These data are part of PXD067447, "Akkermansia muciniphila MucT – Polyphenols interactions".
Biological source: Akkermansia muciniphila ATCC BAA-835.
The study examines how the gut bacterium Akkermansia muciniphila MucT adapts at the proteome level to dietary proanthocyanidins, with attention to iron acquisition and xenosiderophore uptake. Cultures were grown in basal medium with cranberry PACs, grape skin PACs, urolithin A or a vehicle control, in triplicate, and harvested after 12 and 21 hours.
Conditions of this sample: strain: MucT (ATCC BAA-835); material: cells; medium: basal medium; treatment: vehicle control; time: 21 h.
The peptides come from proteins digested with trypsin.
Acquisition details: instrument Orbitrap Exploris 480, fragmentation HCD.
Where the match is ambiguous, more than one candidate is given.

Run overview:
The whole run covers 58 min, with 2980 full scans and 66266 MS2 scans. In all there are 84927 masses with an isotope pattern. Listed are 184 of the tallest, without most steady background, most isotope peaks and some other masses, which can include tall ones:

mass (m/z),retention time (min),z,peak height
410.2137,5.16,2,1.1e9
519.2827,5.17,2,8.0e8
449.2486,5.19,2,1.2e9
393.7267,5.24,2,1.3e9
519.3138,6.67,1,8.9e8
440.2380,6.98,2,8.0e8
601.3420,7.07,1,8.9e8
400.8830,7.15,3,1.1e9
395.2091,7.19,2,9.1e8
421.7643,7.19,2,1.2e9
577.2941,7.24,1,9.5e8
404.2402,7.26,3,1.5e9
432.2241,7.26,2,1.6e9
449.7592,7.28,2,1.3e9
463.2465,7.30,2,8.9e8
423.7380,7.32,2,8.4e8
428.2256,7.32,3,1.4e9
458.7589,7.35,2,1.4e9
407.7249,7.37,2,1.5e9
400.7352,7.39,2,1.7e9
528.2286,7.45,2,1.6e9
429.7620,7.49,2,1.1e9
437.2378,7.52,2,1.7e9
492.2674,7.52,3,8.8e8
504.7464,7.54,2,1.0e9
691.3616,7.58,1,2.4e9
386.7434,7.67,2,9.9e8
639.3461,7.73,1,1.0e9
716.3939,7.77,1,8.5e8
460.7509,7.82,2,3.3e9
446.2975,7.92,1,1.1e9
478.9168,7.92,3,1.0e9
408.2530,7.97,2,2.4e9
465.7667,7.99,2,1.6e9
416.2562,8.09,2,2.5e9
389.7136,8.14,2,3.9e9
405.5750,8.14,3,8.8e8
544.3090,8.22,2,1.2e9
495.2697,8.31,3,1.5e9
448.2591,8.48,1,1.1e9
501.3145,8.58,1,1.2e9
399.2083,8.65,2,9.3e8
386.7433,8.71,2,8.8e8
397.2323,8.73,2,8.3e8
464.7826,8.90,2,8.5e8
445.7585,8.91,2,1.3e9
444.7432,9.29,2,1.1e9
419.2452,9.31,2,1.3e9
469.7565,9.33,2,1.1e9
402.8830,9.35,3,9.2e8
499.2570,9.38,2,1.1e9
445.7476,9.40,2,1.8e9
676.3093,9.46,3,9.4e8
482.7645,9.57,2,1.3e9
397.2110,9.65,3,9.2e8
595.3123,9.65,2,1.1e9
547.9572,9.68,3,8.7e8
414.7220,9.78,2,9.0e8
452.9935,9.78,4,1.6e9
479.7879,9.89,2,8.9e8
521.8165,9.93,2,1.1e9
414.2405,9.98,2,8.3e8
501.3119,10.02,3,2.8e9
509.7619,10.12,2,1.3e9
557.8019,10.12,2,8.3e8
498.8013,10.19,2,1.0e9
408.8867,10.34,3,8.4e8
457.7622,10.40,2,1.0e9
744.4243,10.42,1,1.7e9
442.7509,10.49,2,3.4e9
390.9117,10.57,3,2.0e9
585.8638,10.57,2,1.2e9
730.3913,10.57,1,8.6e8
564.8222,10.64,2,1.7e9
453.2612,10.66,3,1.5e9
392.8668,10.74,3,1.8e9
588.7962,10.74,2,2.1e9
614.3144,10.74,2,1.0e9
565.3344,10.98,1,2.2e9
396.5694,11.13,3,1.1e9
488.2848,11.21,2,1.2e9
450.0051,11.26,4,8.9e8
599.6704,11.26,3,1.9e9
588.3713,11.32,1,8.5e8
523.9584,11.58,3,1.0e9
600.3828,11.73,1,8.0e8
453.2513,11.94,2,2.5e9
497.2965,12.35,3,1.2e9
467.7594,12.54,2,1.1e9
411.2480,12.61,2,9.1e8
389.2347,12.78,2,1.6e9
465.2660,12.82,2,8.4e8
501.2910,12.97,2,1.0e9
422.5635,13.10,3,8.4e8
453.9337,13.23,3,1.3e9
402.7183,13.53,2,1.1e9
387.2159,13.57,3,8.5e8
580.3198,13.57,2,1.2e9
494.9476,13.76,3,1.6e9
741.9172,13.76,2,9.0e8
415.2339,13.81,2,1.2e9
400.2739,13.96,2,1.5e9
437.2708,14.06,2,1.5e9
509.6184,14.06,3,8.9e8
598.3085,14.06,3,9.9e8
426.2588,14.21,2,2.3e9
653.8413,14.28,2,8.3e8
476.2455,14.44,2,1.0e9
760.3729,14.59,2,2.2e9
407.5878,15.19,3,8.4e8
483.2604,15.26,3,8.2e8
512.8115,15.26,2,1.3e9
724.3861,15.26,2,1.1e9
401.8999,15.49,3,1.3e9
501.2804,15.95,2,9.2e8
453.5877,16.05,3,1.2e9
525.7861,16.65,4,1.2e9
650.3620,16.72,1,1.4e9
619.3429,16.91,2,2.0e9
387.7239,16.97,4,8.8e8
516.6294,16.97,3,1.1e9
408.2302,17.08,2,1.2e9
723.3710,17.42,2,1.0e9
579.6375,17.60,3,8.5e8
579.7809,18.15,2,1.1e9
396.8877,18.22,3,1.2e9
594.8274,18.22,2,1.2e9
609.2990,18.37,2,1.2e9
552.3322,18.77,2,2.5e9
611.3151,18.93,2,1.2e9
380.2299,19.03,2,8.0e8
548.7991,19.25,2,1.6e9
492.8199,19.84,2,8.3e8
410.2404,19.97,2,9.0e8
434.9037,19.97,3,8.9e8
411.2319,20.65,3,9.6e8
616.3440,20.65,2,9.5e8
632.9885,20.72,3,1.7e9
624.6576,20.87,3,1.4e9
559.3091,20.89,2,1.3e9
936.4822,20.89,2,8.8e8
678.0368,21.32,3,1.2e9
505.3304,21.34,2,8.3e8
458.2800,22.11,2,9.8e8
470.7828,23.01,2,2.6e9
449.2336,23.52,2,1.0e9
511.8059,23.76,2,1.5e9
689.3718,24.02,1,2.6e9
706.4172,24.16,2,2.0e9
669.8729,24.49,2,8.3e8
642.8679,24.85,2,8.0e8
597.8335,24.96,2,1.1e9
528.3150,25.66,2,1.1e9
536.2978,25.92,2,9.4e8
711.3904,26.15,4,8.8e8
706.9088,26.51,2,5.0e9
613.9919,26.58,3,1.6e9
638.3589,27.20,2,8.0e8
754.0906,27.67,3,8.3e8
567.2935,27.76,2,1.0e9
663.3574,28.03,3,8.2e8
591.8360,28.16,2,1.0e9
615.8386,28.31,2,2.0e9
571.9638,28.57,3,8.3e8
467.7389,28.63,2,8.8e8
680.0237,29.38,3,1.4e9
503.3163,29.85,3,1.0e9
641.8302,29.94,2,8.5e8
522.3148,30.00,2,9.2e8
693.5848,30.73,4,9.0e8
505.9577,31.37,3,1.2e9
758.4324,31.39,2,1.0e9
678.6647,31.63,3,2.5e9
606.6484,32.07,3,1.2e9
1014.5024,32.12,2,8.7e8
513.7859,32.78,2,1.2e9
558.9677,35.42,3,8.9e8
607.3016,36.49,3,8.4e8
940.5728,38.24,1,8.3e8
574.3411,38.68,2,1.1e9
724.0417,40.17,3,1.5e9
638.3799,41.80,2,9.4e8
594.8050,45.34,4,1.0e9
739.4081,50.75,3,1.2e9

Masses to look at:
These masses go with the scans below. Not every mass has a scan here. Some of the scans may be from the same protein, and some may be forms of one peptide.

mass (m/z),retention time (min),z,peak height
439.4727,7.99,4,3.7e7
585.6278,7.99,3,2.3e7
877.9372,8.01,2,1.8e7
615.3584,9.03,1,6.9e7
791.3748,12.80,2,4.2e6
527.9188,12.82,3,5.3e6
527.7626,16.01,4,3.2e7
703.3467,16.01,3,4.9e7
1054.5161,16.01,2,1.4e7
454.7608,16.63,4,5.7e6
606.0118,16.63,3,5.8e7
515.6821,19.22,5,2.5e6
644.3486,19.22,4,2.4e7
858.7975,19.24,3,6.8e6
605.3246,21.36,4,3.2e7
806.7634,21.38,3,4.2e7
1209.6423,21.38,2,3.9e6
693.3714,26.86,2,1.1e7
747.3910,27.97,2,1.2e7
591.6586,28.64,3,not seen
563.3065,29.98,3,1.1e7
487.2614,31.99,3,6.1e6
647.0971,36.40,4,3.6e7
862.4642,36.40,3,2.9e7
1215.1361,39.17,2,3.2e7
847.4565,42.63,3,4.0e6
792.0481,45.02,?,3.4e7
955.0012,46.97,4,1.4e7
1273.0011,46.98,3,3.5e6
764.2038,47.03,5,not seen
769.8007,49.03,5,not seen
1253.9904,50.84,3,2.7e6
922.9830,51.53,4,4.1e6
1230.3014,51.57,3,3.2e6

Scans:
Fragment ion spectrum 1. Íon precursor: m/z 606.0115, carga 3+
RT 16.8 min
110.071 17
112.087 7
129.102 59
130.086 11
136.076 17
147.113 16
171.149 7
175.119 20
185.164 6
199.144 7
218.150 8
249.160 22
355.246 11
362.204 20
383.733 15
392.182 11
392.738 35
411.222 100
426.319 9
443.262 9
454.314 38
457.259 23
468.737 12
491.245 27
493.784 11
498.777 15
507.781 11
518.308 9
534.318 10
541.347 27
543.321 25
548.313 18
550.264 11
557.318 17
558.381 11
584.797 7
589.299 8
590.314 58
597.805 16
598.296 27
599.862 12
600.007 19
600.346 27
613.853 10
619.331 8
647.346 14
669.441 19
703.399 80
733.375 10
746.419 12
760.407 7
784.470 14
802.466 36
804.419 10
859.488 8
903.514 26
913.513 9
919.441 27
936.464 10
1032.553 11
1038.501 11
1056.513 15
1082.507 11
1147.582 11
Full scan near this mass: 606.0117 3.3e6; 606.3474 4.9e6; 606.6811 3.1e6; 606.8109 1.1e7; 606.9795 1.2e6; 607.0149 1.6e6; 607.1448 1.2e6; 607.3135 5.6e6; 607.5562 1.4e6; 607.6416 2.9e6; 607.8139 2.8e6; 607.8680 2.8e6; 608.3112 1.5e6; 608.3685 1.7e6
Call: RVVVSKDETVIVEGSAK
Confidence: very high, 99%
Protein: Chaperonin GroEL (groEL, B2UKV8)
Fragment matches:
ion	m/z
Imm-R-NH3	112.087
y1-H2O	129.102
y1-NH3	130.086
y1	147.113
internal VV-CO	171.149
internal VV	199.144
y2	218.150
b3	355.246
y4	362.204
b7-H2O++	383.733
b7++	392.738
a4	426.319
b4	454.314
b8++	457.259
y5	491.245
b9-H2O++	498.777
b9++	507.781
b5	541.347
b10-H2O++	548.313
b10++	557.318
y6	590.314
prec-H2O+++	600.007
prec-H2O+++ isotope	600.346
b11++	613.853
b6	669.441
y7	703.399
b7	784.470
y8	802.466
y9	903.514
b8	913.513
y10	1032.553
y11	1147.582

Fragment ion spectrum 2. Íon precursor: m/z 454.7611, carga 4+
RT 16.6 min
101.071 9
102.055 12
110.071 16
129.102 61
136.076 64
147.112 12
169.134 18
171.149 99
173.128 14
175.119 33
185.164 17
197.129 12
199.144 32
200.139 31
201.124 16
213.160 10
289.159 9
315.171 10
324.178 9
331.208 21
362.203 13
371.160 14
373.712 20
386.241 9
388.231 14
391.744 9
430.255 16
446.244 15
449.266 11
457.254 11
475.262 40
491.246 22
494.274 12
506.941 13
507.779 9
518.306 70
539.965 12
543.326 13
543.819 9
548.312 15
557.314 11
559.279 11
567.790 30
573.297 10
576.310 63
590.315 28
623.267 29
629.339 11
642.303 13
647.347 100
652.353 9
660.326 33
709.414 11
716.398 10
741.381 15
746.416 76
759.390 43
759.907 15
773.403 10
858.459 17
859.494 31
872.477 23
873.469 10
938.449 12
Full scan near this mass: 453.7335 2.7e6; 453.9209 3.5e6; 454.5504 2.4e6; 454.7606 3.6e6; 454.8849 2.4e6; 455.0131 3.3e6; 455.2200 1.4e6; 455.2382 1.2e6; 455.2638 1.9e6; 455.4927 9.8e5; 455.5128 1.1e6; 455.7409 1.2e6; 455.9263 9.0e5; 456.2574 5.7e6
Same neutral mass and time as scan 1, whose b8++, b9++, b10++, y4, y5 and y6 recur. So it is probably the same peptide, although on its own this scan gives no match.
Call: unknown

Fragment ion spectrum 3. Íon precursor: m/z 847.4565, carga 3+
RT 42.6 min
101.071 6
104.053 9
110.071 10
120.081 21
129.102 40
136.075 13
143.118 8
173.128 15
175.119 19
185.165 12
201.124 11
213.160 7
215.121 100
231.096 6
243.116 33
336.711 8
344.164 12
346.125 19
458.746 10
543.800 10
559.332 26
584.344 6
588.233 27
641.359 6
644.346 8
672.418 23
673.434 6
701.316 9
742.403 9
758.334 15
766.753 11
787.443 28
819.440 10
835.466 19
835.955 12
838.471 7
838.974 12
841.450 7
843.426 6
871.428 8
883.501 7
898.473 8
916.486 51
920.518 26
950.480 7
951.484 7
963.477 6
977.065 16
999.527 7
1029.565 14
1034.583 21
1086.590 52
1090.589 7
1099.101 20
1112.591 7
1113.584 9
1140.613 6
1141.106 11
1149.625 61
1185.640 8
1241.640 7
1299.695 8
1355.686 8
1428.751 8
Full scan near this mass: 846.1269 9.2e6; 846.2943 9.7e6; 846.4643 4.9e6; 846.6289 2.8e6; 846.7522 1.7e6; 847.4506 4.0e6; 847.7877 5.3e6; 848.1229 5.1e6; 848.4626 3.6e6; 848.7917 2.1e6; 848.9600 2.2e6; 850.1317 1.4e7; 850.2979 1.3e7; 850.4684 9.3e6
Call: (+26)-CITEDLGIKLENVGIEDLGQAKR
Confidence: high, 85%
Protein: Chaperonin GroEL (groEL, B2UKV8)
Fragment matches:
ion	m/z
Imm-Q	101.071
y1	175.119
a2	215.121
internal TE	231.096
b2	243.116
y6++	336.711
b3	344.164
internal TED	346.125
y8++	458.746
y10++	543.800
y5	559.332
b5	588.233
y12-H2O++	641.359
y6	672.418
b6	701.316
b7	758.334
y21+++	766.753
y7	787.443
y15++	835.466
prec-H2O+++	841.450
a8	843.426
b8	871.428
y16-NH3++	883.501
y8-H2O	898.473
y8	916.486
y17++	920.518
y18++	977.065
b9	999.527
y9	1029.565
y19++	1034.583
y10	1086.590
y20-NH3++	1090.589
y20++	1099.101
b10	1112.591
y21-H2O++	1140.613
y21-NH3++	1141.106
y21++	1149.625
y11	1185.640
b11	1241.640
y12	1299.695
b12	1355.686
y13	1428.751

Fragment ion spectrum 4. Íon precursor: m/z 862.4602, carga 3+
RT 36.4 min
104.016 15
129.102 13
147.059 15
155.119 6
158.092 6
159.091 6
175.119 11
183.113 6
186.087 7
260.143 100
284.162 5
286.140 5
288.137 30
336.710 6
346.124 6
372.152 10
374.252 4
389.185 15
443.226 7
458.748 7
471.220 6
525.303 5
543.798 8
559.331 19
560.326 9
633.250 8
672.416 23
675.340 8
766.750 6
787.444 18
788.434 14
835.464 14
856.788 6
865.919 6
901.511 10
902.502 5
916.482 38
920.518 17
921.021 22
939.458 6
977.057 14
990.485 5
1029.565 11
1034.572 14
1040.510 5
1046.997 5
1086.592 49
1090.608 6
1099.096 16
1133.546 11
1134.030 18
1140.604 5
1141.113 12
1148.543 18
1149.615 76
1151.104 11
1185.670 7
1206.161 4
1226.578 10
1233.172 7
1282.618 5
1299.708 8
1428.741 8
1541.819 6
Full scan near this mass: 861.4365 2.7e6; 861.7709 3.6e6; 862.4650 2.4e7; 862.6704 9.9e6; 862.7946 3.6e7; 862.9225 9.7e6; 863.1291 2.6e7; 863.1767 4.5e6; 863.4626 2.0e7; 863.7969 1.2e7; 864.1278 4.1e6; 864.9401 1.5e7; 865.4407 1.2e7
Relative to scan 3, the neutral mass is about 45.01 Da heavier. Shared peaks include that scan's y13, y15++, y17++, y18++, y19++, y20++, y21++ and y21+++. Moved by the same mass: scan 3's b3 to 389.185, b5 to 633.250.
Call: C(pam)ITEDLGIKLENVGIEDLGQAKR
Confidence: high, 90%
Protein: Chaperonin GroEL (groEL, B2UKV8)
Fragment matches:
ion	m/z
a1	147.059
y1-NH3	158.092
y1	175.119
internal GQ	186.087
a2	260.143
internal DLG	286.140
b2	288.137
y6++	336.710
internal TED	346.124
y3	374.252
b3	389.185
y8++	458.748
y10++	543.798
y5	559.331
b5	633.250
y6	672.416
y21+++	766.750
y7	787.444
y15++	835.464
prec-NH3+++	856.788
y8	916.482
y17++	920.518
y17++ isotope	921.021
y18++	977.057
y9	1029.565
y19++	1034.572
y10	1086.592
y20++	1099.096
b10-NH3	1140.604
y21-NH3++	1141.113
y21++	1149.615
y11	1185.670
y22++	1206.161
y12	1299.708
y13	1428.741
y14	1541.819

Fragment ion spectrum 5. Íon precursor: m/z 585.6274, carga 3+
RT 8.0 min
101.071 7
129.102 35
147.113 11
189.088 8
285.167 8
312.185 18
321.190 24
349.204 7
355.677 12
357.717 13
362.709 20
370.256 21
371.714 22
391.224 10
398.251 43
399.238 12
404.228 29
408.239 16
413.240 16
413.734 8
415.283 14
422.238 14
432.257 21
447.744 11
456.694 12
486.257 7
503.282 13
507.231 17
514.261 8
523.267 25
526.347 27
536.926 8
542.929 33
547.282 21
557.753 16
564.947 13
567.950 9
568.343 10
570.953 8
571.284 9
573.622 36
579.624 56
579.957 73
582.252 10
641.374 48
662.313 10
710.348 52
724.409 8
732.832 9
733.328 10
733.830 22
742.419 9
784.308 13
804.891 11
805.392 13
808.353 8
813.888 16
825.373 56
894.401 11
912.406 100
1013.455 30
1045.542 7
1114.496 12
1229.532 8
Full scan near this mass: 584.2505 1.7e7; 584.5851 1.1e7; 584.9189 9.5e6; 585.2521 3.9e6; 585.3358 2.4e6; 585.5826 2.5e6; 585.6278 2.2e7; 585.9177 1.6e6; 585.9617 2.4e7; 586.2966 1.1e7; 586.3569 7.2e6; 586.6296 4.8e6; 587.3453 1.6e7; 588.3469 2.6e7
Call: RQIKDTTSDYDREK
Confidence: very high, 99%
Protein: Chaperonin GroEL (groEL, B2UKV8)
Fragment matches:
ion	m/z
Imm-Q	101.071
y1-H2O	129.102
y1	147.113
internal TS	189.088
b2	285.167
b5-H2O++	312.185
b5++	321.190
y5++	355.677
b6-H2O++	362.709
a3	370.256
b6++	371.714
b3	398.251
b7++	422.238
y3	432.257
y8++	507.231
b9-H2O++	514.261
b9++	523.267
b4	526.347
y4	547.282
y9++	557.753
prec-H2O+++	579.624
prec-NH3+++	579.957
b5	641.374
b11++	662.313
y5	710.348
b6-H2O	724.409
b6	742.419
b13++	804.891
b13++ isotope	805.392
y6-NH3	808.353
y6	825.373
y7-H2O	894.401
y7	912.406
y8	1013.455
y9	1114.496
y10	1229.532

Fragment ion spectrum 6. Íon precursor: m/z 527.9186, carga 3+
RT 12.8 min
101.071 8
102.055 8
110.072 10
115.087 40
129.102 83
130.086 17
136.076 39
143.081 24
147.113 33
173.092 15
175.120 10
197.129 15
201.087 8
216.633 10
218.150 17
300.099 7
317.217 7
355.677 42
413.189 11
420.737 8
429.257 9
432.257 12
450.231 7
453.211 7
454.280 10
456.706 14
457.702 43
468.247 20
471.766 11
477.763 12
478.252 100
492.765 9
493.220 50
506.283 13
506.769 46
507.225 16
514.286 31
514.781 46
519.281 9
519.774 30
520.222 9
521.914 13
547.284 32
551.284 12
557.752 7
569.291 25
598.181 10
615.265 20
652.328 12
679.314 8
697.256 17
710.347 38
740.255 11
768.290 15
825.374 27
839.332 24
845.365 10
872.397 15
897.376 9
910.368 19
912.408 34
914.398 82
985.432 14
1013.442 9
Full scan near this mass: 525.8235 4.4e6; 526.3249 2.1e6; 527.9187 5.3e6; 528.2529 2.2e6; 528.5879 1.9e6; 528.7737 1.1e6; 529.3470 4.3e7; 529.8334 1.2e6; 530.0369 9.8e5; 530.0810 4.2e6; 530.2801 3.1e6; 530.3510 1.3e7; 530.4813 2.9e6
Against scan 5, the neutral mass is about 173.13 Da lighter. The peaks in common include scan 5's y4, y5, y5++, y6, y7, y8, y8++ and y9++. Shifted by that mass: that scan's b5 to 468.247 (b4 here), b6 to 569.291 (b5 here).
Call: (pyro)-QIKDTTSDYDREK
Confidence: very high, 99%
Protein: Chaperonin GroEL (groEL, B2UKV8)
Fragment matches:
ion	m/z
Imm-Q	101.071
Imm-E	102.055
y1-H2O	129.102
y1-NH3	130.086
Imm-Y	136.076
y1	147.113
a2	197.129
y3++	216.633
y5++	355.677
y6++	413.189
y3	432.257
b4-H2O	450.231
y11+++	453.211
y7++	456.706
b4	468.247
y8++	507.225
prec-H2O+++	521.914
y4	547.284
b5-H2O	551.284
y9++	557.752
b5	569.291
y10++	615.265
b6-H2O	652.328
y11++	679.314
y5	710.347
y6	825.374
b8	872.397
y7	912.408
y8	1013.442

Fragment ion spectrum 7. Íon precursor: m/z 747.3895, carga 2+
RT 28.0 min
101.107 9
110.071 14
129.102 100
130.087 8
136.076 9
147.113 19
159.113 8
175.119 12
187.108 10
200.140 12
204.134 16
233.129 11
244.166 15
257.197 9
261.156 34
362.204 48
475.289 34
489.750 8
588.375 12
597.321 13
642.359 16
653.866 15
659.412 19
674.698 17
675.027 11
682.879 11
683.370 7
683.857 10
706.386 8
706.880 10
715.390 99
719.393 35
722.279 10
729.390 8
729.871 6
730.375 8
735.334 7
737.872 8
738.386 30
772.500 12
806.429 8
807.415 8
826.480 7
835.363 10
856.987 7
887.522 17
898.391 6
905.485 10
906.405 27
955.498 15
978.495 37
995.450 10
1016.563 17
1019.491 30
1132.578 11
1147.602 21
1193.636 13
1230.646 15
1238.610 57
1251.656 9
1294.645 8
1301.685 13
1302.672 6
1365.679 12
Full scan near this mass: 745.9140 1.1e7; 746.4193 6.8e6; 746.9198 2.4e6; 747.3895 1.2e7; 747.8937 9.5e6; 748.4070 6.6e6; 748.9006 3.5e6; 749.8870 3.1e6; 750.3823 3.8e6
Call: KAM(ox)MEDIAILTGGK
Confidence: high, 90%
Could also be: KAMM(ox)EDIAILTGGK (very low, 10%)
Protein: Chaperonin GroEL (groEL, B2UKV8)
Fragment matches (best match):
ion	m/z
a1	101.107
y1-H2O	129.102
y1-NH3	130.087
y1	147.113
y2-NH3	187.108
b2	200.140
y2	204.134
y3	261.156
y4	362.204
y5	475.289
y6	588.375
y7	659.412
prec-CH4SO++	715.390
b6	722.279
prec-H2O++	738.386
y8	772.500
b7	835.363
y9	887.522
b8	906.405
b9-CH4SO	955.498
y10	1016.563
b9	1019.491
b10	1132.578
y11	1147.602
y12-CH4SO	1230.646
y12	1294.645
y13-CH4SO	1301.685
y13	1365.679

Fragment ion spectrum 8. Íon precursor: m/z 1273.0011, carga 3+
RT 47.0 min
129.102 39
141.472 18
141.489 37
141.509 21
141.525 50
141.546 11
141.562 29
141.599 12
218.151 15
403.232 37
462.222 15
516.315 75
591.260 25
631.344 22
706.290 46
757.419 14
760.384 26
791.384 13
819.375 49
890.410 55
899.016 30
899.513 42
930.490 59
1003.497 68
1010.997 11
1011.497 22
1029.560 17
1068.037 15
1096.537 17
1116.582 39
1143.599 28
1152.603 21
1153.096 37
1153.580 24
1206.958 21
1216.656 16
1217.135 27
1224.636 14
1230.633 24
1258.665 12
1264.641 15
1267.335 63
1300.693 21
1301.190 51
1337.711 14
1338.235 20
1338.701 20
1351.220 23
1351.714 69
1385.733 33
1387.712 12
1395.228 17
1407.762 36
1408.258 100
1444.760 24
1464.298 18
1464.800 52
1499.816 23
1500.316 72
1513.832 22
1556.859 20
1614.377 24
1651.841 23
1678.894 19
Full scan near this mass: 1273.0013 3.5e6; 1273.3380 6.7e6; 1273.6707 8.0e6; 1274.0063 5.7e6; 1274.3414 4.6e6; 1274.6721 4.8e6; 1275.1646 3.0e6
Call: KAMMEDIAILTGGKCITEDLGIKLENVGIEDLGQAK
Confidence: very high, 99%
Protein: Chaperonin GroEL (groEL, B2UKV8)
Fragment matches:
ion	m/z
y1-H2O	129.102
y2	218.151
y4	403.232
b4	462.222
y5	516.315
b5	591.260
y6	631.344
b6	706.290
y14++	757.419
y7	760.384
a7	791.384
b7	819.375
b8	890.410
y17++	899.016
y17++ isotope	899.513
y9	930.490
b9	1003.497
b19++	1010.997
b19++ isotope	1011.497
y10	1029.560
b10	1116.582
y11	1143.599
b22++	1152.603
b22++ isotope	1153.096
b23++	1216.656
prec-NH3+++	1267.335
y25++	1300.693
y25++ isotope	1301.190
b25++	1337.711
y26++	1351.220
y26++ isotope	1351.714
y13	1385.733
y27++	1407.762
y27++ isotope	1408.258
y28++	1464.298
y28++ isotope	1464.800
y29++	1499.816
y29++ isotope	1500.316
y14	1513.832

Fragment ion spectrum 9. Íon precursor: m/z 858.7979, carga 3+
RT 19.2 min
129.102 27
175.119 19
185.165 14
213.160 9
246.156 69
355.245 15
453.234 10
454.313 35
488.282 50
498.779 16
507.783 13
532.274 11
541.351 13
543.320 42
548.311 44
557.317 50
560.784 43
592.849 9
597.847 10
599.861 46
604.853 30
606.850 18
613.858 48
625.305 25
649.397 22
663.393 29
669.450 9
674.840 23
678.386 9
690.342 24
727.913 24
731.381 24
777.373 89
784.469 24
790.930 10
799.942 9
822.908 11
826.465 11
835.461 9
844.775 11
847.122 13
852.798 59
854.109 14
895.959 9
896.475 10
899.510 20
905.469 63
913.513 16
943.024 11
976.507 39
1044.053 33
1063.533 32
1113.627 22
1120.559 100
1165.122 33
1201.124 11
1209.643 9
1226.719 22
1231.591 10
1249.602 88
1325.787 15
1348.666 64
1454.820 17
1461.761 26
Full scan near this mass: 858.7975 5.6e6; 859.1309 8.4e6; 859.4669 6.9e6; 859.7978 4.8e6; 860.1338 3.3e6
Compared with scan 1, this peptide measures about 758.36 Da heavier. Shared peaks include scan 1's b3, b4, b5, b7, b8, b9++, b10++ and b11++. Moved by the same mass: scan 1's y1 to 905.469 (y8 here), y2 to 976.507 (y9 here), y4 to 1120.559 (y11 here), y5 to 1249.602 (y12 here), y6 to 1348.666 (y13 here).
Call: RVVVSKDETVIVEGSAKSSDIEAR
Confidence: very high, 99%
Protein: Chaperonin GroEL (groEL, B2UKV8)
Fragment matches:
ion	m/z
y1	175.119
internal VI-CO	185.165
internal VI	213.160
y2	246.156
b3	355.245
y8++	453.234
b4	454.313
y4	488.282
b9-H2O++	498.779
b9++	507.783
y10++	532.274
b5	541.351
b10-H2O++	548.311
b10++	557.317
y11++	560.784
b11-H2O++	604.853
b11++	613.858
y12++	625.305
b12++	663.393
y13++	674.840
y6	690.342
b13++	727.913
y14++	731.381
y7	777.373
b7	784.469
b15-H2O++	790.930
b15++	799.942
b16++	835.461
prec-H2O+++	852.798
y17++	895.959
b8-NH3	896.475
b17++	899.510
y8	905.469
b8	913.513
b18++	943.024
y9	976.507
b20++	1044.053
y10	1063.533
b10	1113.627
y11	1120.559
b22++	1165.122
y23-NH3++	1201.124
y23++	1209.643
b11	1226.719
y12-H2O	1231.591
y12	1249.602
b12	1325.787
y13	1348.666
b13	1454.820
y14	1461.761

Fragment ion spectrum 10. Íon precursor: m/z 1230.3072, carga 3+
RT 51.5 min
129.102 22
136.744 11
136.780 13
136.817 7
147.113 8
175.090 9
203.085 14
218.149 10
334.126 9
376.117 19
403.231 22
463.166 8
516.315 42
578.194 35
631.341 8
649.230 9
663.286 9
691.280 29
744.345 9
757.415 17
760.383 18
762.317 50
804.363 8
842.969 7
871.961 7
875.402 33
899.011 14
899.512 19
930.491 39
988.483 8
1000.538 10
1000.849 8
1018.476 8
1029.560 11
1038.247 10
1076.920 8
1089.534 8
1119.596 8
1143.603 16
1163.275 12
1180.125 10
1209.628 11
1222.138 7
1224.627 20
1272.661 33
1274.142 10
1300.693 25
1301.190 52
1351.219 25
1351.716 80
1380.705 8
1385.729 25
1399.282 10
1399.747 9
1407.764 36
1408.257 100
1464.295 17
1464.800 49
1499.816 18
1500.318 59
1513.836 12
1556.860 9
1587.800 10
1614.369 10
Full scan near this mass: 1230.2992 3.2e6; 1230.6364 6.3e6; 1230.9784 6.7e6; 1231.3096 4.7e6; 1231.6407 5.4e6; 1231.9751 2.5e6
Against scan 8, the neutral mass is about 128.08 Da lighter. Shared peaks include scan 8's y14, y14++, y17++, y25++, y26++, y27++, y28++ and y29++. Shifted by that mass: scan 8's b6 to 578.194 (b5 here), b7 to 691.280 (b6 here), b8 to 762.317 (b7 here), b9 to 875.402 (b8 here), b10 to 988.483 (b9 here).
Call: AMMEDIAILTGGKCITEDLGIKLENVGIEDLGQAK
Confidence: very high, 99%
Protein: Chaperonin GroEL (groEL, B2UKV8)
Fragment matches:
ion	m/z
y1-H2O	129.102
y1	147.113
a2	175.090
b2	203.085
y2	218.149
b3	334.126
internal MED	376.117
y4	403.231
b4	463.166
y5	516.315
b5	578.194
y6	631.341
a6	663.286
b6	691.280
y14++	757.415
y7	760.383
b7	762.317
b8	875.402
y17++	899.011
y17++ isotope	899.512
y9	930.491
b9	988.483
y10	1029.560
b10	1089.534
y21-NH3++	1119.596
y11	1143.603
prec-NH3+++	1224.627
y25++	1300.693
y25++ isotope	1301.190
y26++	1351.219
y13	1385.729
y27++	1407.764
y27++ isotope	1408.257
y28++	1464.295
y28++ isotope	1464.800
y29++	1499.816
y29++ isotope	1500.318
y14	1513.836

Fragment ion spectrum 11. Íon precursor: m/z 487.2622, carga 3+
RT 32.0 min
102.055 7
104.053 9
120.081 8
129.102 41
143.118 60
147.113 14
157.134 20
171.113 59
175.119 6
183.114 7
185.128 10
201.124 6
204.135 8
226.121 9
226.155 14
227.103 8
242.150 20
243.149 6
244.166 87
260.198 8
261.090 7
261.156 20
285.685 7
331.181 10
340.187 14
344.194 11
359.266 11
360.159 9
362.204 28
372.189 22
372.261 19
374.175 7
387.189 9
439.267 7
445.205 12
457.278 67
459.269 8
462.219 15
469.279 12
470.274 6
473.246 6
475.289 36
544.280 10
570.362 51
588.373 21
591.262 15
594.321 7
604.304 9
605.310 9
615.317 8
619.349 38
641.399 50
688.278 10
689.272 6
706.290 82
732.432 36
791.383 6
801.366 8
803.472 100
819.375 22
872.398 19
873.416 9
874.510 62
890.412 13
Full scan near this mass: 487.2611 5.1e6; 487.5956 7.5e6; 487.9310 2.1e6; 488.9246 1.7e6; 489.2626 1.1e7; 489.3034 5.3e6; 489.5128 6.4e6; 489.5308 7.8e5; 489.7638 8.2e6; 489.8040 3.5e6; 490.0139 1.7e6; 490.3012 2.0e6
Call: none found

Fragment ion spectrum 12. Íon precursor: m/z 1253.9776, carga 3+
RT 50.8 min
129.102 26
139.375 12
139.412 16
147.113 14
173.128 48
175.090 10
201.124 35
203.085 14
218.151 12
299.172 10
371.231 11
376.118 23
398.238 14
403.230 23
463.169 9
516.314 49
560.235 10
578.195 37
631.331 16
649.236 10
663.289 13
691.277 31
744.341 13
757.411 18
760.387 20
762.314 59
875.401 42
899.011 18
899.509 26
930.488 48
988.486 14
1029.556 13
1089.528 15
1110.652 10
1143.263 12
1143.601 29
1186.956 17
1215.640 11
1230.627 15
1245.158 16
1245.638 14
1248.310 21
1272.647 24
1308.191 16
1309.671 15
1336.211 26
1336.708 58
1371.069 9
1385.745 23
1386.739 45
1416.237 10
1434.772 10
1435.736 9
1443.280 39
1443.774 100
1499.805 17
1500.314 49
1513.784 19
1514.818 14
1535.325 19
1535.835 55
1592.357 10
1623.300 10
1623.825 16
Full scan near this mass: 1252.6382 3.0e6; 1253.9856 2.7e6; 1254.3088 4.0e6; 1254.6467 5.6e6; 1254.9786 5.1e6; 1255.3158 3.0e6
Compared with scan 10, this peptide measures about 71.01 Da heavier. The peaks in common include scan 10's y6, y7, y9, y10, y11, y13, y14++ and y17++. Shifted by that mass, divided by the ion's charge: that scan's y25++ to 1336.211, y26++ to 1386.739, y27++ to 1443.280, y28++ to 1499.805, y29++ to 1535.325.
Call: AMMEDIAILTGGKC(pam)ITEDLGIKLENVGIEDLGQAK
Confidence: moderate, 65%
Protein: Chaperonin GroEL (groEL, B2UKV8), if the peptide is right
Fragment matches:
ion	m/z
y1-H2O	129.102
y1	147.113
a2	175.090
y2-NH3	201.124
b2	203.085
y2	218.151
internal LGQ	299.172
internal KLE	371.231
internal MED	376.118
y4	403.230
b4	463.169
y5	516.314
b5	578.195
y6	631.331
a6	663.289
b6	691.277
y14++	757.411
y7	760.387
b7	762.314
b8	875.401
y17++	899.011
y17++ isotope	899.509
y9	930.488
b9	988.486
y10	1029.556
b10	1089.528
y11	1143.601
prec-NH3+++	1248.310
y12	1272.647
y25++	1336.211
y25++ isotope	1336.708
y13	1385.745
y26++	1386.739
y27-NH3++	1434.772
b27-NH3++	1435.736
y27++	1443.280
y27++ isotope	1443.774
y28++	1499.805
y28++ isotope	1500.314
y29++	1535.325
y29++ isotope	1535.835

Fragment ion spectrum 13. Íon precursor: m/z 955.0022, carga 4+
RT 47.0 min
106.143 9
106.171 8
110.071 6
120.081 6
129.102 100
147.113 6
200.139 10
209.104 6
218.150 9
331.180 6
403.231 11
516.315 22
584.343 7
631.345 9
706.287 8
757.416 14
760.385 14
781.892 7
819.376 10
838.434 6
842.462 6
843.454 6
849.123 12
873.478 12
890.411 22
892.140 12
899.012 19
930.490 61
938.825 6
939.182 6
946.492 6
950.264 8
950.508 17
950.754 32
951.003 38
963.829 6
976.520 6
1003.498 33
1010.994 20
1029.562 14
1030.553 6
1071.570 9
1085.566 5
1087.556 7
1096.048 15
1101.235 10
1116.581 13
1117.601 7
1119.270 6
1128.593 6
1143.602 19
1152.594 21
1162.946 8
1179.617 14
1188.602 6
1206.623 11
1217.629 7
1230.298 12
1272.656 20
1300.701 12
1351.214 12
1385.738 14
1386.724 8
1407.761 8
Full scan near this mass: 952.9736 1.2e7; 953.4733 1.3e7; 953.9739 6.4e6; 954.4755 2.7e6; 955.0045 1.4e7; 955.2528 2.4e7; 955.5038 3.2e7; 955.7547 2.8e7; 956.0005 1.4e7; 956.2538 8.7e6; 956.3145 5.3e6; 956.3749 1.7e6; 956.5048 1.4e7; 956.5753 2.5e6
The same neutral mass as scan 8, in a different charge state and at about the same time. Recurring here: that scan's y9, y10, y11, y13, y14++, y17++, y26++ and y27++.
Call: KAMMEDIAILTGGKCITEDLGIKLENVGIEDLGQAK
Confidence: very high, 99%
Protein: Chaperonin GroEL (groEL, B2UKV8)
Fragment matches:
ion	m/z
y1-H2O	129.102
y1	147.113
b2	200.139
y2	218.150
b3	331.180
y4	403.231
y5	516.315
y6	631.345
b6	706.287
y14++	757.416
y7	760.385
b15++	781.892
b7	819.376
b16++	838.434
y16++	842.462
b24+++	849.123
y8	873.478
b8	890.411
b25+++	892.140
y17++	899.012
y9	930.490
prec-H2O++++	950.508
prec-NH3++++	950.754
prec-NH3++++ isotope	951.003
b9	1003.498
b19++	1010.994
y10	1029.562
y20++	1071.570
b21++	1096.048
b31+++	1101.235
b10	1116.581
y32+++	1119.270
y11	1143.602
b22++	1152.594
y33+++	1162.946
y22++	1179.617
y34+++	1206.623
b11	1217.629
y35+++	1230.298
y12	1272.656
y26++	1351.214
y13	1385.738
y27++	1407.761

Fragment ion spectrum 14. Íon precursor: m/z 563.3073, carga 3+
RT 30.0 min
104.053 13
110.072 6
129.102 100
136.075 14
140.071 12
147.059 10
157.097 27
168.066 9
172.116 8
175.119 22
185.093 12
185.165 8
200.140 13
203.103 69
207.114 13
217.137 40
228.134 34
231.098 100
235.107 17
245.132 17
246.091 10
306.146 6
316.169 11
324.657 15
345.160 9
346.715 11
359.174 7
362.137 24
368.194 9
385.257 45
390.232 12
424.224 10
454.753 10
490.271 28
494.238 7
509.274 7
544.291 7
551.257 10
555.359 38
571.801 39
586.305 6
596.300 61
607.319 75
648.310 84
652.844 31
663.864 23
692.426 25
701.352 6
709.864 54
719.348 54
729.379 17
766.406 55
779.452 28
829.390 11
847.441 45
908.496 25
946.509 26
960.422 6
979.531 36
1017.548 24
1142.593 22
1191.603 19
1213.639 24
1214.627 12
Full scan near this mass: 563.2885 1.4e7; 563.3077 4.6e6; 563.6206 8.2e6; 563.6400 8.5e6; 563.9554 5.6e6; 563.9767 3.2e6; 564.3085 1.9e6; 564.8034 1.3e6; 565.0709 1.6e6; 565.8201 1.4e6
Call: GVLNIC(pam)AVKAPGFGDR
Confidence: high, 90%
Protein: Chaperonin GroEL (groEL, B2UKV8)
Fragment matches:
ion	m/z
a2	129.102
b2	157.097
y1	175.119
internal KA	200.140
internal LN	228.134
internal C(pam)A	246.091
y6++	324.657
internal C(pam)AV	345.160
internal IC(pam)A	359.174
y8++	424.224
y4	494.238
y10++	509.274
y5	551.257
y11++	596.300
y6	648.310
y12++	652.844
y13-NH3++	701.352
y13++	709.864
y7	719.348
y14++	766.406
y8	847.441
y9	946.509
y10	1017.548
y11	1191.603

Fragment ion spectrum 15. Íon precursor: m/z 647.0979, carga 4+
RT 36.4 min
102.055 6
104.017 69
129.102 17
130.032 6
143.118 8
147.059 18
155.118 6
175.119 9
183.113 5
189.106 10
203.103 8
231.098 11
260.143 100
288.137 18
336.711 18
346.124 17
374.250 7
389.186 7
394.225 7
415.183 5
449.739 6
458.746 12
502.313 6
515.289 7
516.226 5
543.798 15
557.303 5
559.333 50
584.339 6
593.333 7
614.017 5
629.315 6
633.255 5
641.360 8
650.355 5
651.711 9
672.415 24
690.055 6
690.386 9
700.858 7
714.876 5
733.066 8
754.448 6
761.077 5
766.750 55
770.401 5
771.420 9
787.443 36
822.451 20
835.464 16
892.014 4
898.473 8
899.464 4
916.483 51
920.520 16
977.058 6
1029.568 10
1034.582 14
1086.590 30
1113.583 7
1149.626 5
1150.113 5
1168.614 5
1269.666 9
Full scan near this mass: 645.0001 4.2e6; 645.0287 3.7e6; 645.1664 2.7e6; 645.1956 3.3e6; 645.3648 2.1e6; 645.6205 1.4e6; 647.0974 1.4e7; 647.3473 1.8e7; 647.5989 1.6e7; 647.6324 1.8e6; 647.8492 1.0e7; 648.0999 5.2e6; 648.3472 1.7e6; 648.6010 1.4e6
The same neutral mass as scan 4, in a different charge state and at about the same time. Recurring here: that scan's y10, y10++, y15++, y17++, y18++, y19++, y21++ and y21+++.
Call: C(pam)ITEDLGIKLENVGIEDLGQAKR
Confidence: moderate, 75%
Protein: Chaperonin GroEL (groEL, B2UKV8), if the peptide is right
Fragment matches:
ion	m/z
Imm-E	102.055
a1	147.059
y1	175.119
internal TE-CO	203.103
internal TE	231.098
a2	260.143
b2	288.137
y6++	336.711
internal TED	346.124
y3	374.250
b3	389.186
y7++	394.225
internal EDLG	415.183
y8-H2O++	449.739
y8++	458.746
y4	502.313
y9++	515.289
y10++	543.798
y5	559.333
y11++	593.333
y17+++	614.017
b5	633.255
y12++	650.355
y18+++	651.711
y6	672.415
y19+++	690.055
y19+++ isotope	690.386
b12++	700.858
y13++	714.876
y20+++	733.066
y21+++	766.750
y14++	771.420
y7	787.443
y15++	835.464
y16++	892.014
y8-H2O	898.473
y8-NH3	899.464
y8	916.483
y17++	920.520
y18++	977.058
y9	1029.568
y19++	1034.582
y10	1086.590
y21++	1149.626

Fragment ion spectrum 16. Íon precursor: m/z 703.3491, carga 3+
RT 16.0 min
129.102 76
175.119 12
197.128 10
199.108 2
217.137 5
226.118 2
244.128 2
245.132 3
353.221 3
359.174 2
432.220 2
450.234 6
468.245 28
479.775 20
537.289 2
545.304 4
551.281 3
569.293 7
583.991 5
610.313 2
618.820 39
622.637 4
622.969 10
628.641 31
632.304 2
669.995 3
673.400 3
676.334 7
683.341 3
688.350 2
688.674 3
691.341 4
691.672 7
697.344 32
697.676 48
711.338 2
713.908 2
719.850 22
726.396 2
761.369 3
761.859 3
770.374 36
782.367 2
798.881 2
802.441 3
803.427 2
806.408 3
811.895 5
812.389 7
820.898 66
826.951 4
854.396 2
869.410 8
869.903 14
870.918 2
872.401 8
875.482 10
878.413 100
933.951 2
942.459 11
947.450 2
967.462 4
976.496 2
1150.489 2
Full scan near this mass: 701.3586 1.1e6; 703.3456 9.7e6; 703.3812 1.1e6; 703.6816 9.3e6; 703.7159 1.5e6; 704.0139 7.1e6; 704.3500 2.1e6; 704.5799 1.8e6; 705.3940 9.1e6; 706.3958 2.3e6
Against scan 6, this peptide measures about 526.29 Da heavier. The peaks in common include scan 6's b4, b5 and b8. Moved by the same mass, divided by the ion's charge: that scan's y1 to 673.400 (y5 here), y3++ to 479.775 (y7++ here), y5++ to 618.820 (y9++ here), y6++ to 676.334 (y10++ here), y7++ to 719.850 (y11++ here).
Call: (pyro)-QIKDTTSDYDREKLQER
Confidence: very high, 99%
Protein: Chaperonin GroEL (groEL, B2UKV8)
Fragment matches:
ion	m/z
y1	175.119
a2	197.128
internal KD	244.128
b3	353.221
y3	432.220
b4-H2O	450.234
b4	468.245
y7++	479.775
y8++	537.289
y4	545.304
b5-H2O	551.281
b5	569.293
y9-NH3++	610.313
y9++	618.820
y15+++	628.641
y5	673.400
y10++	676.334
prec-H2O+++	697.344
prec-NH3+++	697.676
y11-NH3++	711.338
y11++	719.850
y12-H2O++	761.369
y12-NH3++	761.859
y12++	770.374
b13++	782.367
y6	802.441
y13-H2O++	811.895
y13-NH3++	812.389
y13++	820.898
b8-H2O	854.396
y14-H2O++	869.410
y14-NH3++	869.903
b8	872.401
y14++	878.413
y15-NH3++	933.951
y15++	942.459
b16++	967.462
b10	1150.489

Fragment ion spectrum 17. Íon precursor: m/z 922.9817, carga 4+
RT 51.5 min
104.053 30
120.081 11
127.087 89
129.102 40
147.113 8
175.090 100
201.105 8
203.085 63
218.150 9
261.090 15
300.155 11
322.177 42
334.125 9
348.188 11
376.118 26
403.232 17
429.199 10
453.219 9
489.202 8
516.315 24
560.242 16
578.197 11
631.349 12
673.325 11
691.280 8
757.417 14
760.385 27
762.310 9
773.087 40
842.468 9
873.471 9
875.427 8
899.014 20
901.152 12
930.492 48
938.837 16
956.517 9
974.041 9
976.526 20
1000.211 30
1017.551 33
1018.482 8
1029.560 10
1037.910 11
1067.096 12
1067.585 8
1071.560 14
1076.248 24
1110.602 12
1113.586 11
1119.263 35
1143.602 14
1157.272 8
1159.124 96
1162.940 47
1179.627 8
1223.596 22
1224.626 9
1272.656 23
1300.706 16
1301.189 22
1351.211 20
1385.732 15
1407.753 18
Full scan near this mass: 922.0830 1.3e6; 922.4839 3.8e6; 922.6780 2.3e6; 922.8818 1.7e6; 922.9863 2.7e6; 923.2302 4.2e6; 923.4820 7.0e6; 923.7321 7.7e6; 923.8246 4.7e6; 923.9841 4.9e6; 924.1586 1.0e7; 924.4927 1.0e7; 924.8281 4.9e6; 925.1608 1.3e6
The same neutral mass as scan 10, at another charge and at about the same time. The peaks in common include that scan's y9, y10, y11, y13, y14++, y17++, y26++ and y27++.
Call: AMMEDIAILTGGKCITEDLGIKLENVGIEDLGQAK
Confidence: very high, 99%
Protein: Chaperonin GroEL (groEL, B2UKV8)
Fragment matches:
ion	m/z
Imm-M	104.053
y1-H2O	129.102
y1	147.113
a2	175.090
b2	203.085
y2	218.150
internal ME	261.090
internal DIA	300.155
b3	334.125
internal MED	376.118
y4	403.232
internal EDIA	429.199
internal MEDI	489.202
y5	516.315
b5	578.197
y6	631.349
b6	691.280
y14++	757.417
y7	760.385
b7	762.310
y16++	842.468
y8	873.471
y17++	899.014
y26+++	901.152
y9	930.492
y27+++	938.837
y18++	956.517
y28+++	976.526
y29+++	1000.211
y10	1029.560
y30+++	1037.910
y20++	1071.560
y31+++	1076.248
y32+++	1119.263
y11	1143.602
y33+++	1162.940
y22++	1179.627
y12	1272.656
y26++	1351.211
y13	1385.732
y27++	1407.753

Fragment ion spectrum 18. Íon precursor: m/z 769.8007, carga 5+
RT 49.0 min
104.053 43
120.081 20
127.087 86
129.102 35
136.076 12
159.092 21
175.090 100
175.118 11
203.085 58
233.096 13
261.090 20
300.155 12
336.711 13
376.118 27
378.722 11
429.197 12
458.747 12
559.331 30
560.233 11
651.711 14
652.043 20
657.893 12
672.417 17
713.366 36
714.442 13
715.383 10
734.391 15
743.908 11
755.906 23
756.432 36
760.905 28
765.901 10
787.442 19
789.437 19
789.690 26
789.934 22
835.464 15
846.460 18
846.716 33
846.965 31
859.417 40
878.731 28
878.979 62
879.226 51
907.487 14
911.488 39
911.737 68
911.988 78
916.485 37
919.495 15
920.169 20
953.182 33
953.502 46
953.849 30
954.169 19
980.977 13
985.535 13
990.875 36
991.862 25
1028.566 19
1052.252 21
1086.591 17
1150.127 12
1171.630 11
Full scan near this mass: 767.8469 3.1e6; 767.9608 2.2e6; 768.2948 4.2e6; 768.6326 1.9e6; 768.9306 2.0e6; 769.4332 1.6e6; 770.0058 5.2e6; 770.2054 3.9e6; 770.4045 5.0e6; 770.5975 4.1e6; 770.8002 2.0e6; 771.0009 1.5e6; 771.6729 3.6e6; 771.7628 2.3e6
Relative to scan 17, this peptide measures about 156.07 Da heavier. Shared peaks include scan 17's b2. Shifted by that mass, divided by the ion's charge: that scan's y14++ to 835.464 (y15++ here), y26+++ to 953.182 (y27+++ here), y27+++ to 990.875 (y28+++ here), y28+++ to 1028.566 (y29+++ here), y29+++ to 1052.252 (y30+++ here).
Call: AMMEDIAILTGGKCITEDLGIKLENVGIEDLGQAKR
Confidence: high, 90%
Protein: Chaperonin GroEL (groEL, B2UKV8)
Fragment matches:
ion	m/z
Imm-M	104.053
a2	175.090
y1	175.118
b2	203.085
internal DIA	300.155
y6++	336.711
internal MED	376.118
internal EDIA	429.197
y8++	458.747
y5	559.331
y18+++	651.711
y18+++ isotope	652.043
y6	672.417
y7	787.442
y15++	835.464
y8	916.485
y26+++	919.495
y27+++	953.182
y28+++	990.875
y29+++	1028.566
y30+++	1052.252
y10	1086.591

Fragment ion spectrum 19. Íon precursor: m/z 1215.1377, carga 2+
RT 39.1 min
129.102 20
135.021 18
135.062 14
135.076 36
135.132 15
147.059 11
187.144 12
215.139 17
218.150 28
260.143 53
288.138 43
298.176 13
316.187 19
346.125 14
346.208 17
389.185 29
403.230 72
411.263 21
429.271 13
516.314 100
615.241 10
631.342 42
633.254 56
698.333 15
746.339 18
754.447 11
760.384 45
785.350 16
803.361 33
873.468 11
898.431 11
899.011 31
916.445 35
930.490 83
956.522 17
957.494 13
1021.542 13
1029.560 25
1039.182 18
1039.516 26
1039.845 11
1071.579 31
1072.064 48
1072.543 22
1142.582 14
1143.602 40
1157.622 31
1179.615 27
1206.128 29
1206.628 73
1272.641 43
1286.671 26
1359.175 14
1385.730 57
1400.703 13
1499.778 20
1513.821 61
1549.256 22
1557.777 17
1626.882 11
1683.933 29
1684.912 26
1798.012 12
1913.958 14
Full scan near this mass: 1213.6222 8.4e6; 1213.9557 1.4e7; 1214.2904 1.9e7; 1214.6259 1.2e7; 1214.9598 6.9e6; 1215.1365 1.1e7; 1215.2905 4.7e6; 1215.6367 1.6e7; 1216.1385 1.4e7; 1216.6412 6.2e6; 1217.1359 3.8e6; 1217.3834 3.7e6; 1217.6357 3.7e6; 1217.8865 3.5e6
Relative to scan 4, this peptide measures about 156.10 Da lighter. The peaks in common include that scan's b2, b3 and b5. Shifted by that mass: that scan's y3 to 218.150 (y2 here), y5 to 403.230 (y4 here), y6 to 516.314 (y5 here), y7 to 631.342 (y6 here), y8 to 760.384 (y7 here).
Call: C(pam)ITEDLGIKLENVGIEDLGQAK
Confidence: moderate, 75%
Protein: Chaperonin GroEL (groEL, B2UKV8), if the peptide is right
Fragment matches:
ion	m/z
y1-H2O	129.102
a1	147.059
internal IT-CO	187.144
internal IT	215.139
y2	218.150
a2	260.143
b2	288.138
internal TED	346.125
y3	346.208
b3	389.185
y4	403.230
y5	516.314
b5-H2O	615.241
y6	631.342
b5	633.254
b6	746.339
y7	760.384
b7-H2O	785.350
b7	803.361
y8	873.468
b8-H2O	898.431
y17++	899.011
b8	916.445
y9	930.490
y18++	956.522
y10	1029.560
y11	1143.602
b10	1157.622
prec-H2O++	1206.128
prec-NH3++	1206.628
y12	1272.641
b11	1286.671
y13	1385.730
b12	1400.703
b13	1499.778
y14	1513.821
y16	1683.933
b17	1913.958

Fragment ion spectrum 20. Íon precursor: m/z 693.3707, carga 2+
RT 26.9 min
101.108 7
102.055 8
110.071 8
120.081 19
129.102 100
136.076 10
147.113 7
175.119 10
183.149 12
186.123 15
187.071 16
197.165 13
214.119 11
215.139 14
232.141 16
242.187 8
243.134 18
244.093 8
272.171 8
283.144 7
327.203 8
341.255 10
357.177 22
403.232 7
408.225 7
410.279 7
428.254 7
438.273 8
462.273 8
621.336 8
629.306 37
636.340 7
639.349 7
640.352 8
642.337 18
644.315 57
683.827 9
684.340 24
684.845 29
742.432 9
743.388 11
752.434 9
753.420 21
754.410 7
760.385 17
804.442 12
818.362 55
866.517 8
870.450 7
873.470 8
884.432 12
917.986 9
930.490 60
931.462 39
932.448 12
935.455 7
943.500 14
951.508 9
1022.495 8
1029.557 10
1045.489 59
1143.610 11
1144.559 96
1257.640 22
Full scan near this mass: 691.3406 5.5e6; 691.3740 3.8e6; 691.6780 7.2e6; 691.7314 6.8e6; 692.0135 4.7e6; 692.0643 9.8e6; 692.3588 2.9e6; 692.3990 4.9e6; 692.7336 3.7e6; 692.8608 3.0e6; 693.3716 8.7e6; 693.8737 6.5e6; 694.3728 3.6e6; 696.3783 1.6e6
Compared with scan 17, this peptide measures about 2303.17 Da lighter. Shared peaks include that scan's y1, y4, y7, y8, y9, y10 and y11.
Call: LENVGIEDLGQAK
Confidence: very high, 99%
Protein: Chaperonin GroEL (groEL, B2UKV8)
Fragment matches:
ion	m/z
Imm-K	101.108
Imm-E	102.055
y1-H2O	129.102
y1	147.113
a2	215.139
b2	243.134
b3	357.177
y4	403.232
y7	760.385
y8	873.470
y9	930.490
y10	1029.557
y11	1143.610

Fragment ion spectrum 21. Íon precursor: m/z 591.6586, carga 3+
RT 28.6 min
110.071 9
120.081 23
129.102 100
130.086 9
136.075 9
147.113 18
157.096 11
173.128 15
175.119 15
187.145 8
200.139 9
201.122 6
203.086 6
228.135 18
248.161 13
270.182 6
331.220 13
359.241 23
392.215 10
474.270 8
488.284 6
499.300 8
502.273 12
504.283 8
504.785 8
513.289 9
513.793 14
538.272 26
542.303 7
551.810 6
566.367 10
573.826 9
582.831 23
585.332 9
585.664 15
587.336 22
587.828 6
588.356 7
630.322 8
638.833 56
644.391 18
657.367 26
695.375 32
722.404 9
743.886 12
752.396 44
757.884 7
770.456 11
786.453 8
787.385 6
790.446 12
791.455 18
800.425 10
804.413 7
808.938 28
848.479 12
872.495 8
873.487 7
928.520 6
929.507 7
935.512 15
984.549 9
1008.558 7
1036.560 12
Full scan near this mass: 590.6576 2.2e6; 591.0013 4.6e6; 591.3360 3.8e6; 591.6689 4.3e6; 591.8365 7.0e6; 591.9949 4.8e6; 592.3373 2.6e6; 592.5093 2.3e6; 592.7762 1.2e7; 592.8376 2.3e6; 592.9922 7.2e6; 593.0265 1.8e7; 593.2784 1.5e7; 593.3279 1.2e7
Relative to scan 14, this peptide measures about 85.05 Da heavier. Shared peaks include that scan's b2 and y1. Moved by the same mass, divided by the ion's charge: that scan's y7 to 804.413, y10++ to 551.810, y11++ to 638.833 (y12++ here), y12++ to 695.375 (y13++ here), y13++ to 752.396 (y14++ here).
Call: GVLNICAVKAPGFGDRR
Confidence: very high, 99%
Protein: Chaperonin GroEL (groEL, B2UKV8)
Fragment matches:
ion	m/z
Imm-F	120.081
a2	129.102
b2	157.096
y1	175.119
internal KA	200.139
internal LN	228.135
b3	270.182
y2	331.220
y9++	502.273
y10++	551.810
y12-NH3++	630.322
y12++	638.833
y13++	695.375
y14-NH3++	743.886
y14++	752.396
y7-NH3	787.385
y15-NH3++	800.425
y7	804.413
y15++	808.938
Probable co-eluting peptide: RFGVALFGSTK (2+, m/z 591.84): y1 147.113, y2 248.161, y4 392.215, b6 644.391, b7 791.455, b8 848.479, b9 935.512, b10 1036.560

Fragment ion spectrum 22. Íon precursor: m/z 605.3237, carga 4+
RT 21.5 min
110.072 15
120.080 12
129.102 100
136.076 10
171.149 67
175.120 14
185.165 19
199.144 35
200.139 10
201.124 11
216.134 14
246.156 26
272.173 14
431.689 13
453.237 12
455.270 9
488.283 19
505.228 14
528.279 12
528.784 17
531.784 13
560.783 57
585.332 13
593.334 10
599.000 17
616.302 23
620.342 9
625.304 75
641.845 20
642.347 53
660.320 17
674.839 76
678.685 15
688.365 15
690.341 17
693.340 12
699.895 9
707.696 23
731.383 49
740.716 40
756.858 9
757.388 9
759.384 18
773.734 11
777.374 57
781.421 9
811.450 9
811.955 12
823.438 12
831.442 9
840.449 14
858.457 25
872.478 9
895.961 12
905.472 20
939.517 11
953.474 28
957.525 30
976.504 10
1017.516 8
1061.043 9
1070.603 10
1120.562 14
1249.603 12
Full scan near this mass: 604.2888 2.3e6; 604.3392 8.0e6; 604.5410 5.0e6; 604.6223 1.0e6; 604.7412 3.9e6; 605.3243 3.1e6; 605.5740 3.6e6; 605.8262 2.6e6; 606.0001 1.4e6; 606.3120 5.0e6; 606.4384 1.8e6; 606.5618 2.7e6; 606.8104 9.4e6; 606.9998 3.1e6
Against scan 9, the neutral mass is about 156.11 Da lighter. The peaks in common include scan 9's y9, y11, y11++, y12, y12++, y13++, y14++ and y17++. Shifted by that mass: scan 9's b3 to 199.144 (b2 here), b10 to 957.525 (b9 here), b11 to 1070.603 (b10 here).
Call: VVVSKDETVIVEGSAKSSDIEAR
Confidence: very high, 99%
Protein: Chaperonin GroEL (groEL, B2UKV8)
Fragment matches:
ion	m/z
a2	171.149
y1	175.120
b2	199.144
internal AK	200.139
internal TV	201.124
internal SK	216.134
y2	246.156
y8++	453.237
y4	488.283
y11++	560.783
y12-H2O++	616.302
y12++	625.304
y13++	674.839
y19+++	678.685
y6	690.341
y20+++	707.696
y14++	731.383
y21+++	740.716
y22+++	773.734
y7	777.374
y16++	831.442
b8-H2O	840.449
b8	858.457
y17++	895.961
y8	905.472
b9-H2O	939.517
y18++	953.474
b9	957.525
y9	976.504
y19++	1017.516
y20++	1061.043
b10	1070.603
y11	1120.562
y12	1249.603

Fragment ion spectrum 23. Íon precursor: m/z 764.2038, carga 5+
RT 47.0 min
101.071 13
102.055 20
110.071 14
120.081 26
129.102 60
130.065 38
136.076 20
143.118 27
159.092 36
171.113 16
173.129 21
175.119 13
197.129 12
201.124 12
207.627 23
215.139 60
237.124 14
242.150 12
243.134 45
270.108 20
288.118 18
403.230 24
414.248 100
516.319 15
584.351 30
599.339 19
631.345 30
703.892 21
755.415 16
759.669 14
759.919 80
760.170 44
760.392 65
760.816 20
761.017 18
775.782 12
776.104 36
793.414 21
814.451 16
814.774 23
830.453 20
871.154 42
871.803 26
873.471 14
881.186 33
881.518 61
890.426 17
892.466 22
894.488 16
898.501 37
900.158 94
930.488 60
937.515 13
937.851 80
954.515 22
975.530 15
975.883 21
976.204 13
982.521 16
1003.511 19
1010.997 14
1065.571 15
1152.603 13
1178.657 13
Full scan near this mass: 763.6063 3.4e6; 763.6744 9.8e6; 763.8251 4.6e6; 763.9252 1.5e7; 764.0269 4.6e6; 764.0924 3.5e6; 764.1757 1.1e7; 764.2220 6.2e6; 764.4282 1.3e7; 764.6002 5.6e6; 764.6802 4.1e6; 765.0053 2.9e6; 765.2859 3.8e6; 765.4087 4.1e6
Same neutral mass as scan 8, at another charge and at about the same time. Recurring here: scan 8's b9, b19++, b22++, y4, y5, y6, y7 and y9.
Call: KAMMEDIAILTGGKCITEDLGIKLENVGIEDLGQAK
Confidence: high, 90%
Protein: Chaperonin GroEL (groEL, B2UKV8)
Fragment matches:
ion	m/z
Imm-Q	101.071
Imm-E	102.055
y1-H2O	129.102
y2-NH3	201.124
y4	403.230
y5	516.319
y6	631.345
y7	760.392
prec-NH3^5	760.816
prec-NH3^5 isotope	761.017
y8	873.471
b8	890.426
y9	930.488
b9	1003.511
b19++	1010.997
b22++	1152.603

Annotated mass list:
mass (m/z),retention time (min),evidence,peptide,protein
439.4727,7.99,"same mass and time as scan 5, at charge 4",RQIKDTTSDYDREK,groEL
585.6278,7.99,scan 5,RQIKDTTSDYDREK,groEL
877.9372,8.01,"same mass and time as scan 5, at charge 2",RQIKDTTSDYDREK,groEL
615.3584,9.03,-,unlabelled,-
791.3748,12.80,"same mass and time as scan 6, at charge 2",(pyro)-QIKDTTSDYDREK,groEL
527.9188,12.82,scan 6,(pyro)-QIKDTTSDYDREK,groEL
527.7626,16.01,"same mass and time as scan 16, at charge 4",(pyro)-QIKDTTSDYDREKLQER,groEL
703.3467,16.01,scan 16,(pyro)-QIKDTTSDYDREKLQER,groEL
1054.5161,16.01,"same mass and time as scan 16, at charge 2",(pyro)-QIKDTTSDYDREKLQER,groEL
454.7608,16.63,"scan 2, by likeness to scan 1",RVVVSKDETVIVEGSAK,groEL
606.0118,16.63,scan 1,RVVVSKDETVIVEGSAK,groEL
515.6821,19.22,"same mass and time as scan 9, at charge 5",RVVVSKDETVIVEGSAKSSDIEAR,groEL
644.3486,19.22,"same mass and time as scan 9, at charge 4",RVVVSKDETVIVEGSAKSSDIEAR,groEL
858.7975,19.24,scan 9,RVVVSKDETVIVEGSAKSSDIEAR,groEL
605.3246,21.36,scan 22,VVVSKDETVIVEGSAKSSDIEAR,groEL
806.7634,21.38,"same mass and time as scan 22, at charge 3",VVVSKDETVIVEGSAKSSDIEAR,groEL
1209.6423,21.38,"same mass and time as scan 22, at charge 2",VVVSKDETVIVEGSAKSSDIEAR,groEL
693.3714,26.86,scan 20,LENVGIEDLGQAK,groEL
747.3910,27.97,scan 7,KAM(ox)MEDIAILTGGK (site uncertain),groEL
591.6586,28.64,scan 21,GVLNICAVKAPGFGDRR,groEL
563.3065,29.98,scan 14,GVLNIC(pam)AVKAPGFGDR,groEL
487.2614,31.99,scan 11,unlabelled,-
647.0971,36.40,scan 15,C(pam)ITEDLGIKLENVGIEDLGQAKR (uncertain),"groEL, if the peptide is right"
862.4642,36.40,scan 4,C(pam)ITEDLGIKLENVGIEDLGQAKR,groEL
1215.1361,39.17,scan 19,C(pam)ITEDLGIKLENVGIEDLGQAK (uncertain),"groEL, if the peptide is right"
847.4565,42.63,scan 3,(+26)-CITEDLGIKLENVGIEDLGQAKR,groEL
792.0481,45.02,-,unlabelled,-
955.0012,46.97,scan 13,KAMMEDIAILTGGKCITEDLGIKLENVGIEDLGQAK,groEL
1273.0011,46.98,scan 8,KAMMEDIAILTGGKCITEDLGIKLENVGIEDLGQAK,groEL
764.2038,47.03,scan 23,KAMMEDIAILTGGKCITEDLGIKLENVGIEDLGQAK,groEL
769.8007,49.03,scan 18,AMMEDIAILTGGKCITEDLGIKLENVGIEDLGQAKR,groEL
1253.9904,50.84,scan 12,AMMEDIAILTGGKC(pam)ITEDLGIKLENVGIEDLGQAK (uncertain),"groEL, if the peptide is right"
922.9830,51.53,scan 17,AMMEDIAILTGGKCITEDLGIKLENVGIEDLGQAK,groEL
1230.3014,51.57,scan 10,AMMEDIAILTGGKCITEDLGIKLENVGIEDLGQAK,groEL

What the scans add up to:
- Scans 1, 3, 4, 5, 6, 7, 8, 9, 10, 13, 14, 16, 17, 18, 20, 21, 22 and 23: 14 peptides of Chaperonin GroEL (groEL, B2UKV8). These scans cover residues 268-344 and 350-367 of its 550 residues. Scans 12, 15 and 19 may belong here too.